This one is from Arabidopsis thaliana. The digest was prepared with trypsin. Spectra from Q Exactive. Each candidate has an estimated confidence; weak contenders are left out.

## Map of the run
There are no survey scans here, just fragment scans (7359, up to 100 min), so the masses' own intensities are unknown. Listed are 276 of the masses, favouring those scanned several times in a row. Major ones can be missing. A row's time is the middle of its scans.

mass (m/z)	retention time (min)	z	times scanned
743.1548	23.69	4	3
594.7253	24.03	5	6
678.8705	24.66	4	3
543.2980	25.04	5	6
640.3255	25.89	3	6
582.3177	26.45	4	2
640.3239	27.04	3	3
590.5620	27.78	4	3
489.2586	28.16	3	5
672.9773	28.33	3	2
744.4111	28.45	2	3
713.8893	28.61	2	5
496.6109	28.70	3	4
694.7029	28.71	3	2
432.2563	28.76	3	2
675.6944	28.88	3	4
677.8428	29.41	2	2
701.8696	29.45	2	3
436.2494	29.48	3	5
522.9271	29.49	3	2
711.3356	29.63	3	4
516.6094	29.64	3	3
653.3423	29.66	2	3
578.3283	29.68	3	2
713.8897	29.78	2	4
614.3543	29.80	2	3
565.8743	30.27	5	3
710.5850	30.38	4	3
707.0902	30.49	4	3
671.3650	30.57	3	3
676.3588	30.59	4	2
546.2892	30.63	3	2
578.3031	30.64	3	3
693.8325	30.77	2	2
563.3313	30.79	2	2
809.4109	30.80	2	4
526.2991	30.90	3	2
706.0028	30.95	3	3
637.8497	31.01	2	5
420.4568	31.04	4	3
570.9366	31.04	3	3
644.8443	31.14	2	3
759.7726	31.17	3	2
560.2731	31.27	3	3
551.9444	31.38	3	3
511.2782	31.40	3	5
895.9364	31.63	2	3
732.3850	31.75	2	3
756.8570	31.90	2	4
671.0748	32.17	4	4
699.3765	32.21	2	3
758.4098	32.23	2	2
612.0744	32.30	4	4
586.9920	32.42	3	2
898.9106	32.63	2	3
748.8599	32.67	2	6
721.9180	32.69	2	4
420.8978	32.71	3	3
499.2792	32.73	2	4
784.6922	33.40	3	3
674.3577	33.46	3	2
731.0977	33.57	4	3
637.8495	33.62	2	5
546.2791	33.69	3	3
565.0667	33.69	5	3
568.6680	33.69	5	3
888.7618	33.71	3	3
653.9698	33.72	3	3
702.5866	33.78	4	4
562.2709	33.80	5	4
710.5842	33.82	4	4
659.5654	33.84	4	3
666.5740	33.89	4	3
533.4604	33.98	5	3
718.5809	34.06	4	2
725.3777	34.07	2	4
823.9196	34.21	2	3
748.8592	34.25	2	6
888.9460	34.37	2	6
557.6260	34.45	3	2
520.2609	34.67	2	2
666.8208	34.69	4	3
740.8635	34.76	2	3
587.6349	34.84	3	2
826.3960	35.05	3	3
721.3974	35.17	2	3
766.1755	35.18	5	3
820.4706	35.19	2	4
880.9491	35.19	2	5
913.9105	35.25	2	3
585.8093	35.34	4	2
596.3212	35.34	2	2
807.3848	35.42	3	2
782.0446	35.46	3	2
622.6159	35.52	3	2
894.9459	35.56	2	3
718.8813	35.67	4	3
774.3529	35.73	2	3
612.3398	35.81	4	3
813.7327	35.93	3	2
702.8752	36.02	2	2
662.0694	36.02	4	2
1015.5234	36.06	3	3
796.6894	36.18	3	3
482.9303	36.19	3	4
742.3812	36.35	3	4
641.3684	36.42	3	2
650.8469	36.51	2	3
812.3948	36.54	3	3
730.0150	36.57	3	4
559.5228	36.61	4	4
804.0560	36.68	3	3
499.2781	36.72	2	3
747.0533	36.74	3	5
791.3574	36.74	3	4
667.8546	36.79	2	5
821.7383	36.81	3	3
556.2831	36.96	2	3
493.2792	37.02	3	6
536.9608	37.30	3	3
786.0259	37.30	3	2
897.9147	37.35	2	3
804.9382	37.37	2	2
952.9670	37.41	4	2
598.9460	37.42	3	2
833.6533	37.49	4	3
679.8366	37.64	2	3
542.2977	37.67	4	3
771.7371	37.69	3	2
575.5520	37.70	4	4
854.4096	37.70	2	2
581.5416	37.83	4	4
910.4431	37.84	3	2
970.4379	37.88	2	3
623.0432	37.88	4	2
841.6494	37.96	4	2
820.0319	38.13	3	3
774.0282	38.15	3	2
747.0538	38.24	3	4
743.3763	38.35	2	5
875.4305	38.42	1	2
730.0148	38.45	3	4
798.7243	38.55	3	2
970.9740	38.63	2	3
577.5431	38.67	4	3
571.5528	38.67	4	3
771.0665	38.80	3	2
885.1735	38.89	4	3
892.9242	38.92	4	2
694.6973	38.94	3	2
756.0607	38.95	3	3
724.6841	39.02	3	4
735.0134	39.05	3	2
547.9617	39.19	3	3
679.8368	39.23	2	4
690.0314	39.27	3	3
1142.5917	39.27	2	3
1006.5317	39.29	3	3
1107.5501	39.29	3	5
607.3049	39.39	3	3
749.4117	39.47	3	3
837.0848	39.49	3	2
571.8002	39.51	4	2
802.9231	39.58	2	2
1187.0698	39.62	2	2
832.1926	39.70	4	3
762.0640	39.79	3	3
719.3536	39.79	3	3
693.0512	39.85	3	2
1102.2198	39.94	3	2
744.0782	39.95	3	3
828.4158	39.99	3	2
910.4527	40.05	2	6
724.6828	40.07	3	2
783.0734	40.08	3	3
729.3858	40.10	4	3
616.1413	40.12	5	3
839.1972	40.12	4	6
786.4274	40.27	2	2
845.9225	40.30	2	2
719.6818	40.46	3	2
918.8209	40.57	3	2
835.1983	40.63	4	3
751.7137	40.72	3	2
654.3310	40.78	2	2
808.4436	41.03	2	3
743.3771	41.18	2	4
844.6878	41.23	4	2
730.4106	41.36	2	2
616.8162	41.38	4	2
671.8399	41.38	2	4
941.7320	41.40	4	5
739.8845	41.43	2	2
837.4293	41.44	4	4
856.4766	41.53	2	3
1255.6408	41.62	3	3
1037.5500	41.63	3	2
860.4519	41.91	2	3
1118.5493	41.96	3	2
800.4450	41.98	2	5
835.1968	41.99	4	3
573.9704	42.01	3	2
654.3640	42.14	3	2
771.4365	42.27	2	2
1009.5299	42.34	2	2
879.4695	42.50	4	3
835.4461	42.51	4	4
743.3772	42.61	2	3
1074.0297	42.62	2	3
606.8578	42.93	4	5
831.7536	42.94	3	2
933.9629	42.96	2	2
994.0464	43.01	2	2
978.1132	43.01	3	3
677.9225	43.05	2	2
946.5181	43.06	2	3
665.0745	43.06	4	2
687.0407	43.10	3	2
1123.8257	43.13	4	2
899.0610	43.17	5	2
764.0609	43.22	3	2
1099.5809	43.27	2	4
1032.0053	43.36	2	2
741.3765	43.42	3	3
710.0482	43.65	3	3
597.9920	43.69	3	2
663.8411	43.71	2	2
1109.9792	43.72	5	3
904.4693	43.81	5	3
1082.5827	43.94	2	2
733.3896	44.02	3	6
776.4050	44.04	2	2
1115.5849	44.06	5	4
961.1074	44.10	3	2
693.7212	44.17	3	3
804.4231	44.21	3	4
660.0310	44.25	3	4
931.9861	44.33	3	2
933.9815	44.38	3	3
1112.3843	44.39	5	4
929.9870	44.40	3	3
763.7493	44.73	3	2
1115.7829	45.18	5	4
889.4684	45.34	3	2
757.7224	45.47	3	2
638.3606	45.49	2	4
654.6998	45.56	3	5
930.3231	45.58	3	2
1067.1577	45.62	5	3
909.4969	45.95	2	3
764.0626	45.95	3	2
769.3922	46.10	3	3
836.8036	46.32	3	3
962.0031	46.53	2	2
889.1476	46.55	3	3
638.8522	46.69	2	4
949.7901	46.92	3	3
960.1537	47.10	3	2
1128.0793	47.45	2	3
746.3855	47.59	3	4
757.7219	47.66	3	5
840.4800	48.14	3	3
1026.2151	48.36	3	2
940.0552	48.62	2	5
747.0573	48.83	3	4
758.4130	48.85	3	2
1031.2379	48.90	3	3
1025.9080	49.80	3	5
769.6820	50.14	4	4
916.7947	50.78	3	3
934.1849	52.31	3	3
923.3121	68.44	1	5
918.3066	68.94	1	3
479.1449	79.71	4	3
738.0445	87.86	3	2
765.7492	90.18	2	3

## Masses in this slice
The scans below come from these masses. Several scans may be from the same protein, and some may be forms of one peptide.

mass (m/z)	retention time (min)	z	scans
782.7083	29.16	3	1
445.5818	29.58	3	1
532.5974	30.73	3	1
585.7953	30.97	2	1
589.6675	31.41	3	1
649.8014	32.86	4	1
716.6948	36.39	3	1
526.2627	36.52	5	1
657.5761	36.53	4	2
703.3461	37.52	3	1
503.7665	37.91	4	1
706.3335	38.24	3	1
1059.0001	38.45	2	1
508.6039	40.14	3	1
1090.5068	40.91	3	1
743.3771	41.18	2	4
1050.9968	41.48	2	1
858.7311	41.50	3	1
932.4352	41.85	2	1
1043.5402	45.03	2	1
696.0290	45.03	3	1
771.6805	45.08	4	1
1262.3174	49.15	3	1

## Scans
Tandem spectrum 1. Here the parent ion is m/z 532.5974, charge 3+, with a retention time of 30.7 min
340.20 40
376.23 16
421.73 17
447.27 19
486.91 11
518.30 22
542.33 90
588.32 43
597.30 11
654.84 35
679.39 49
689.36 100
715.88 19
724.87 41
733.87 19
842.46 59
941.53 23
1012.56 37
Match: M[Oxidation]AAMYAVYHGPAGLK
Assignment confidence: 0.98
Source protein: Glycine dehydrogenase (decarboxylating) 1, mitochondrial (GLDP1, Q94B78)
Fragment matches: y7++ (340.20); y8++ (421.73); y6 (542.33); y11++ (588.32); y7 (679.39); y13++ (689.36); y14++ (724.87); y8 (842.46); y9 (941.53); y10 (1012.56)

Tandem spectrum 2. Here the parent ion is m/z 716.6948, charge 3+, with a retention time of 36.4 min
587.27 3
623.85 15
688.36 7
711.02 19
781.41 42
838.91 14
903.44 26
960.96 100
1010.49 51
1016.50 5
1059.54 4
Match: KVDEDWEGISSSLEEIRR
Assignment confidence: 0.90
Source protein: Presequence protease 1, chloroplastic/mitochondrial (PREP1, Q9LJL3)
Fragment matches: b5 (587.27); y11++ (623.85); y12++ (688.36); precursor-NH3+++ (711.02); y13++ (781.41); y15++ (903.44); y16++ (960.96); y17++ (1010.49)

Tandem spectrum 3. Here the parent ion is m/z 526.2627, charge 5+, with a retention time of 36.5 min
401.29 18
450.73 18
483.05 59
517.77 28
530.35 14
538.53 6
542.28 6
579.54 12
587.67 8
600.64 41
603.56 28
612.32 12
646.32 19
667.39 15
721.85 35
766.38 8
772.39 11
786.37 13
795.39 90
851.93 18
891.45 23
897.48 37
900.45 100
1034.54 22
Match: ESPYLTHPIFNMYHTEHELLR
Assignment confidence: 0.90
Source protein: Glycine dehydrogenase (decarboxylating) 1, mitochondrial (GLDP1, Q94B78) (or a close relative)
Fragment matches: y3 (401.29); y8++ (517.77); y14+++ (600.64); internal PYLTH (612.32); y15+++ (646.32); y5 (667.39); y11++ (721.85); y12-H2O++ (786.37); y12++ (795.39); y13++ (851.93); y14-H2O++ (891.45); y7 (897.48); y14++ (900.45); y8 (1034.54)

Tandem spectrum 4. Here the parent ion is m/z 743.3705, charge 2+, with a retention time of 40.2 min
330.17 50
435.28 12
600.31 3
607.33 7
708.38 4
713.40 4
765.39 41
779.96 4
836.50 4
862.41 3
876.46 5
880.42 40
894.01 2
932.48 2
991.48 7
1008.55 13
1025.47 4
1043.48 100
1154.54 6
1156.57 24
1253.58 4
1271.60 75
Match: TLDIYDGTGDFLR
Assignment confidence: 0.99
Source protein: Presequence protease 1, chloroplastic/mitochondrial (PREP1, Q9LJL3) (or a close relative)
Fragment matches: b3 (330.17); y3 (435.28); y5 (607.33); y6 (708.38); y7 (765.39); y8-H2O (862.41); y8 (880.42); y9-H2O (1025.47); y9 (1043.48); y10 (1156.57); y11-H2O (1253.58); y11 (1271.60)

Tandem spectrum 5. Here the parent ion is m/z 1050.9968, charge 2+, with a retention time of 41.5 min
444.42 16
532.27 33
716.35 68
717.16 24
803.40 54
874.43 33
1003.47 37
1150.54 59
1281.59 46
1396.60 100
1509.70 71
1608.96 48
Match: VLSEYLDMFEASPSPNSSK
Assignment confidence: 0.99
Source protein: Presequence protease 1, chloroplastic/mitochondrial (PREP1, Q9LJL3)
Fragment matches: y5 (532.27); y7 (716.35); y8 (803.40); y9 (874.43); y10 (1003.47); y11 (1150.54); y12 (1281.59); y13 (1396.60); y14 (1509.70)

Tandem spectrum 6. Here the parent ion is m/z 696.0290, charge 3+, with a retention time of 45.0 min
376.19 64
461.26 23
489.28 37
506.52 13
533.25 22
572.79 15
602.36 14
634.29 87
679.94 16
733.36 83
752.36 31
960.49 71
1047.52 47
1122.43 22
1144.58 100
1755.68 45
Match: FLDLLPENPSGGLVTWDGR
Assignment confidence: 0.99
Source protein: Presequence protease 1, chloroplastic/mitochondrial (PREP1, Q9LJL3)
Fragment matches: b3 (376.19); b4 (489.28); y4 (533.25); y11++ (572.79); b5 (602.36); y5 (634.29); y6 (733.36); y9 (960.49); y10 (1047.52); y11 (1144.58)

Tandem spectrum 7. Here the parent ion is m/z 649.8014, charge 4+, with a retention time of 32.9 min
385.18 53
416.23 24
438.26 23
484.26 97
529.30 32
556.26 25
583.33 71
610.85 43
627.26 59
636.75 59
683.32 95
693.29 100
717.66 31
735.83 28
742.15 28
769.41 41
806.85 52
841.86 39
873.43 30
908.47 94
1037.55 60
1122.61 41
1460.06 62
Match: no reliable match

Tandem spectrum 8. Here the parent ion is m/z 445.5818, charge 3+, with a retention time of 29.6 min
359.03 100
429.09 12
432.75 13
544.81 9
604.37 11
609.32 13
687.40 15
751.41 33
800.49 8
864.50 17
Match: VEELIM[Oxidation]DTLKK
Assignment confidence: 0.90
Source protein: Presequence protease 1, chloroplastic/mitochondrial (PREP1, Q9LJL3)
Fragment matches: y7++ (432.75); y9-H2O++ (544.81); y5 (604.37); y10-H2O++ (609.32); y6-CH4SO (687.40); y6 (751.41); y7-CH4SO (800.49); y7 (864.50)

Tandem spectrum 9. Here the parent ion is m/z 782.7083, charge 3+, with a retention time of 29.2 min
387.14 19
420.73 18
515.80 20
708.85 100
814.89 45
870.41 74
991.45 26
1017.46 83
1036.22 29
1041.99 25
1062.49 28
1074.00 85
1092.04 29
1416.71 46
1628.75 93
Match: VTIEM[Oxidation]QPDPEKATQEEVEEK
Assignment confidence: 0.60
Source protein: Presequence protease 1, chloroplastic/mitochondrial (PREP1, Q9LJL3), if the peptide is right
Fragment matches: y12++ (708.85); y14++ (814.89); y15-NH3++ (870.41); y8 (991.45); y9 (1062.49); y12 (1416.71); y14 (1628.75)

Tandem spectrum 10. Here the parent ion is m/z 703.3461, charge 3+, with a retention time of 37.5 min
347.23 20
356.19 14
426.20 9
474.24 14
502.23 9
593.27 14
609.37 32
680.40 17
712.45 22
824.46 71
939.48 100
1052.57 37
Match: AGNIYSTGYELDGSAYVISK
Assignment confidence: 0.90
Source protein: Presequence protease 1, chloroplastic/mitochondrial (PREP1, Q9LJL3)
Fragment matches: y3 (347.23); b4 (356.19); b5-NH3 (502.23); y5 (609.37); y6 (680.40); y8 (824.46); y9 (939.48); y10 (1052.57)

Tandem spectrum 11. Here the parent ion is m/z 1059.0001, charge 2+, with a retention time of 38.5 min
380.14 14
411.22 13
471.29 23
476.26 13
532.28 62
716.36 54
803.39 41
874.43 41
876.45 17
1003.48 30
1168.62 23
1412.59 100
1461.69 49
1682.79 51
Relative to scan 5, the neutral mass is about 16.01 Da heavier. Recurring here: scan 5's y5, y7, y8, y9 and y10. Shifted by that mass: that scan's y13 to 1412.59.
Match: VLSEYLDM[Oxidation]FEASPSPNSSK
Assignment confidence: 0.90
Source protein: Presequence protease 1, chloroplastic/mitochondrial (PREP1, Q9LJL3)
Fragment matches: y5 (532.28); y7 (716.36); y8 (803.39); y9 (874.43); y10 (1003.48); y13 (1412.59); y14-CH4SO (1461.69); b15 (1682.79)

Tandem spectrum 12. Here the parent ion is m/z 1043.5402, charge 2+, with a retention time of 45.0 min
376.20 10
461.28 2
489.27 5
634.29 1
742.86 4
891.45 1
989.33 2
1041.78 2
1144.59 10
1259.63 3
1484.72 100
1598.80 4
The same neutral mass as scan 6, in a different charge state and at about the same time. The peaks in common include scan 6's b4, y5 and y11.
Match: FLDLLPENPSGGLVTWDGR
Assignment confidence: 0.60
Source protein: Presequence protease 1, chloroplastic/mitochondrial (PREP1, Q9LJL3), if the peptide is right
Fragment matches: a4 (461.28); b4 (489.27); y5 (634.29); y14++ (742.86); y11 (1144.59); y14 (1484.72)

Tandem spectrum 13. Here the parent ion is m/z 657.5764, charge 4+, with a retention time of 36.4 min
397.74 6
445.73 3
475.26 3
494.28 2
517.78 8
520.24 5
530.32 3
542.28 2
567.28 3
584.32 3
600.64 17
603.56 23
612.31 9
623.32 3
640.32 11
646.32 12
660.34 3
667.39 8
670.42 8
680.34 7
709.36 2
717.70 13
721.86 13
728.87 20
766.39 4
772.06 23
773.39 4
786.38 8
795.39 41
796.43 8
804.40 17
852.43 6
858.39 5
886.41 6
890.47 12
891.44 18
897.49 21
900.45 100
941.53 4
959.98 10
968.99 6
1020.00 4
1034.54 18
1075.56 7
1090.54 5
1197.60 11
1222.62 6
Same neutral mass as scan 3, at another charge and at about the same time. The peaks in common include that scan's y5, y7, y8, y8++, y12++, y14++, y14+++ and y15+++.
Match: ESPYLTHPIFNMYHTEHELLR
Assignment confidence: 0.99
Source protein: Glycine dehydrogenase (decarboxylating) 1, mitochondrial (GLDP1, Q94B78) (or a close relative)
Fragment matches: internal PYLT (475.26); y8++ (517.78); y14+++ (600.64); y19++++ (603.56); internal PYLTH (612.31); y15+++ (646.32); y5 (667.39); y17+++ (717.70); y18+++ (772.06); y12-H2O++ (786.38); y12++ (795.39); y6 (796.43); y19+++ (804.40); y14-H2O++ (891.44); y7 (897.49); y14++ (900.45); y15-H2O++ (959.98); y15++ (968.99); y8 (1034.54); y9 (1197.60)

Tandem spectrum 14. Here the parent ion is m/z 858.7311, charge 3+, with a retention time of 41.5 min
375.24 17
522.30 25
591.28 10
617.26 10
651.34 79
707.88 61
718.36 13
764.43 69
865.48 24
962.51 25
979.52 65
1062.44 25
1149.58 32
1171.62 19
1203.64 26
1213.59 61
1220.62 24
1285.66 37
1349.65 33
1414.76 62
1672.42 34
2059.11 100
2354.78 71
Match: LAEEGFDNDAVEASM[Oxidation]NTIEFSLR
Assignment confidence: 0.90
Source protein: Presequence protease 1, chloroplastic/mitochondrial (PREP1, Q9LJL3)
Fragment matches: y3 (375.24); y4 (522.30); y5 (651.34); y6 (764.43); y7 (865.48); y8 (979.52); b10 (1062.44); y10 (1213.59); y11-CH4SO (1220.62)

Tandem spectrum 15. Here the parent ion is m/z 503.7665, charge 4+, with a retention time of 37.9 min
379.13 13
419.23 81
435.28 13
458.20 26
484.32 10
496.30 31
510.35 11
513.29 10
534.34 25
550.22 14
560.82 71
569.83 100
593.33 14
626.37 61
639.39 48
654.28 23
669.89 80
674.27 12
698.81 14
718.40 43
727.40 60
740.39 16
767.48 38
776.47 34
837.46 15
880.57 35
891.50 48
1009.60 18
Match: VENDTDSLEELKELLHK
Assignment confidence: 0.90
Source protein: K(+) efflux antiporter 1, chloroplastic (KEA1, Q9ZTZ7)
Fragment matches: internal LKEL (484.32); y8-H2O++ (496.30); y4 (510.35); y9-H2O++ (560.82); y9++ (569.83); y10++ (626.37); y5 (639.39); y11++ (669.89); b6 (674.27); y12-H2O++ (718.40); y12++ (727.40); y6 (767.48); y7 (880.57); y8 (1009.60)

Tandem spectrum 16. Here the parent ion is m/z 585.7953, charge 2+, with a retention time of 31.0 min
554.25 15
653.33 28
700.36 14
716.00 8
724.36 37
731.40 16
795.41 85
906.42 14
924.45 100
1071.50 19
Match: VFEAAVEYSR
Assignment confidence: 0.99
Source protein: Chaperone protein ClpD, chloroplastic (CLPD, P42762)
Fragment matches: y4 (554.25); y5 (653.33); y6 (724.36); y7 (795.41); y8-H2O (906.42); y8 (924.45); y9 (1071.50)

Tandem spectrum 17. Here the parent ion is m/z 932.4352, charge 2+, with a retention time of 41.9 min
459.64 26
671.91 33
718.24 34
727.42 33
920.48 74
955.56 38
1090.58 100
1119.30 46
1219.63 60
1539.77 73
Match: VDEDWEGISSSLEEIR
Assignment confidence: 0.60
Source protein: Presequence protease 1, chloroplastic/mitochondrial (PREP1, Q9LJL3), if the peptide is right
Fragment matches: y8 (920.48); y10 (1090.58); y11 (1219.63)

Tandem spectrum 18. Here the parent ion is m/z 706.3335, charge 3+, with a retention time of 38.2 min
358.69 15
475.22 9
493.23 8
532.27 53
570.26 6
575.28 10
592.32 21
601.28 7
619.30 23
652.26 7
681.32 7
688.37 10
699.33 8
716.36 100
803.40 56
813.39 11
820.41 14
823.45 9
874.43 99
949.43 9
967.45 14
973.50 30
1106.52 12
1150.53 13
Same neutral mass as scan 11, at another charge and at about the same time. Shared peaks include scan 11's y5, y7, y8 and y9.
Match: VLSEYLDM[Oxidation]FEASPSPNSSK
Assignment confidence: 0.90
Source protein: Presequence protease 1, chloroplastic/mitochondrial (PREP1, Q9LJL3)
Fragment matches: y7++ (358.69); y5 (532.27); y6 (619.30); y7-NH3 (699.33); y7 (716.36); y8 (803.40); b7 (820.41); y9 (874.43); b8 (967.45)

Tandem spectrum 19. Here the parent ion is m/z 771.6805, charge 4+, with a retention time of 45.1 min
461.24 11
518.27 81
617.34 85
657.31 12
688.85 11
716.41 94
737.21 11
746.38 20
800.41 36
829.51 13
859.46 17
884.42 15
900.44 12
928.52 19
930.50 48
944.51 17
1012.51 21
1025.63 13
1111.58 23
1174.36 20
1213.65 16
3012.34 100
Match: VVM[Oxidation]ATDLLALTVLKPPGEFGADIVVGSAQR
Assignment confidence: 0.90
Source protein: Glycine dehydrogenase (decarboxylating) 1, mitochondrial (GLDP1, Q94B78)
Fragment matches: b5 (518.27); y6 (617.34); y7 (716.41); b7 (746.38); y16++ (800.41); y8 (829.51); b8 (859.46); b9 (930.50)

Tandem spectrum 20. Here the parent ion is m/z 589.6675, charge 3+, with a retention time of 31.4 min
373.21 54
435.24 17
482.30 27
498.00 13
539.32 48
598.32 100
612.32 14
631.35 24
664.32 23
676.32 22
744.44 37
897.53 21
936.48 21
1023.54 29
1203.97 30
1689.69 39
Match: LPSHPVIPTGGIPQPEK
Assignment confidence: 0.90
Source protein: Glycine dehydrogenase (decarboxylating) 1, mitochondrial (GLDP1, Q94B78)
Fragment matches: y3 (373.21); b4 (435.24); y5 (598.32); b6 (631.35); b7 (744.44); y10 (1023.54)

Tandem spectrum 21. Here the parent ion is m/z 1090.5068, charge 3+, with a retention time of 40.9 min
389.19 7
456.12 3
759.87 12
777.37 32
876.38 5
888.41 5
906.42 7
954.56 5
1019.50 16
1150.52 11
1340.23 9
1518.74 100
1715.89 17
Match: LM[Oxidation]DYGFHGPTM[Oxidation]SWPVPGTLMIEPTESESK
Assignment confidence: 0.60
Source protein: Glycine dehydrogenase (decarboxylating) 1, mitochondrial (GLDP1, Q94B78) (or a close relative), if the peptide is right
Fragment matches: y7++ (389.19); y14++ (759.87); y7 (777.37); b15++ (876.38); y8 (906.42); y9 (1019.50); y10 (1150.52); y14 (1518.74)

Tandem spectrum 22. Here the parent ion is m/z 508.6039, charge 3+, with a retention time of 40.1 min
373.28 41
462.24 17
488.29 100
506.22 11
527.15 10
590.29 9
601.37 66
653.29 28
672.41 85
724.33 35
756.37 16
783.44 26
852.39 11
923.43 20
Match: DFKDFAQAIDVVR
Assignment confidence: 0.99
Source protein: Presequence protease 1, chloroplastic/mitochondrial (PREP1, Q9LJL3)
Fragment matches: internal KDFA (462.24); y4 (488.29); b4 (506.22); y5 (601.37); b5 (653.29); y6 (672.41); b6 (724.33); y7-NH3 (783.44); b7 (852.39); b8 (923.43)

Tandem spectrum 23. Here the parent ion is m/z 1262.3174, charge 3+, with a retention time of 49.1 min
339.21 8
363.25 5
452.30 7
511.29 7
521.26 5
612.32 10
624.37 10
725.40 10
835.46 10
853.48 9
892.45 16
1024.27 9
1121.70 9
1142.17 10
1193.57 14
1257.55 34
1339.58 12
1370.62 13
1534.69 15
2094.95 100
Match: TAPLGAISAAPWGSALILPISYTYIAM[Oxidation]M[Oxidation]GSGGLTDASK
Assignment confidence: 0.60
Source protein: Glycine dehydrogenase (decarboxylating) 1, mitochondrial (GLDP1, Q94B78), if the peptide is right
Fragment matches: b6 (511.29); y5 (521.26); internal PWGSAL (612.32); b7 (624.37); b10-H2O (835.46); b10 (853.48); y10 (892.45); y13 (1257.55); y14 (1370.62); y20 (2094.95)

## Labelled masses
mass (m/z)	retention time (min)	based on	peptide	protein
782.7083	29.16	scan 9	VTIEM[Oxidation]QPDPEKATQEEVEEK (uncertain)	PREP1, if the peptide is right
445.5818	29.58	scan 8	VEELIM[Oxidation]DTLKK	PREP1
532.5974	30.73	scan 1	M[Oxidation]AAMYAVYHGPAGLK	GLDP1
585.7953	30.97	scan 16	VFEAAVEYSR	CLPD
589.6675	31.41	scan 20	LPSHPVIPTGGIPQPEK	GLDP1
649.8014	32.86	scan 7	unknown	-
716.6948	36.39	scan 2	KVDEDWEGISSSLEEIRR	PREP1
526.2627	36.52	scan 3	ESPYLTHPIFNMYHTEHELLR	GLDP1 (or a close relative)
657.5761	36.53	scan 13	ESPYLTHPIFNMYHTEHELLR	GLDP1 (or a close relative)
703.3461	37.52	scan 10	AGNIYSTGYELDGSAYVISK	PREP1
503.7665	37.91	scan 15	VENDTDSLEELKELLHK	KEA1
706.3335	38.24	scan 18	VLSEYLDM[Oxidation]FEASPSPNSSK	PREP1
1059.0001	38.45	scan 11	VLSEYLDM[Oxidation]FEASPSPNSSK	PREP1
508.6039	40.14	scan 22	DFKDFAQAIDVVR	PREP1
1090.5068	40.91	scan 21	LM[Oxidation]DYGFHGPTM[Oxidation]SWPVPGTLMIEPTESESK (uncertain)	GLDP1 (or a close relative), if the peptide is right
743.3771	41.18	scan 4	TLDIYDGTGDFLR	PREP1 (or a close relative)
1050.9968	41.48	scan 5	VLSEYLDMFEASPSPNSSK	PREP1
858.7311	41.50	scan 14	LAEEGFDNDAVEASM[Oxidation]NTIEFSLR	PREP1
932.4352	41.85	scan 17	VDEDWEGISSSLEEIR (uncertain)	PREP1, if the peptide is right
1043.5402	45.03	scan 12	FLDLLPENPSGGLVTWDGR (uncertain)	PREP1, if the peptide is right
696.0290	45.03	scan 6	FLDLLPENPSGGLVTWDGR	PREP1
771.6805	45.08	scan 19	VVM[Oxidation]ATDLLALTVLKPPGEFGADIVVGSAQR	GLDP1
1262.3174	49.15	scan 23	TAPLGAISAAPWGSALILPISYTYIAM[Oxidation]M[Oxidation]GSGGLTDASK (uncertain)	GLDP1, if the peptide is right

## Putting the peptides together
- Scans 1, 3, 13, 19 and 20: 4 peptides of Glycine dehydrogenase (decarboxylating) 1, mitochondrial (GLDP1, Q94B78). These scans cover residues 310-339, 411-425, 536-556 and 800-816 of its 1037 residues. 1 of the peptides could also come from a close relative. Scans 21 and 23 may belong here too.
- Scans 2, 4, 5, 6, 8, 10, 11, 14, 18 and 22: 8 peptides of Presequence protease 1, chloroplastic/mitochondrial (PREP1, Q9LJL3). These scans cover residues 336-354, 461-494, 818-835, 864-882, 902-921, 965-977 and 1037-1049 of its 1080 residues. 1 of the peptides could also come from a close relative. Scans 9, 12 and 17 may belong here too.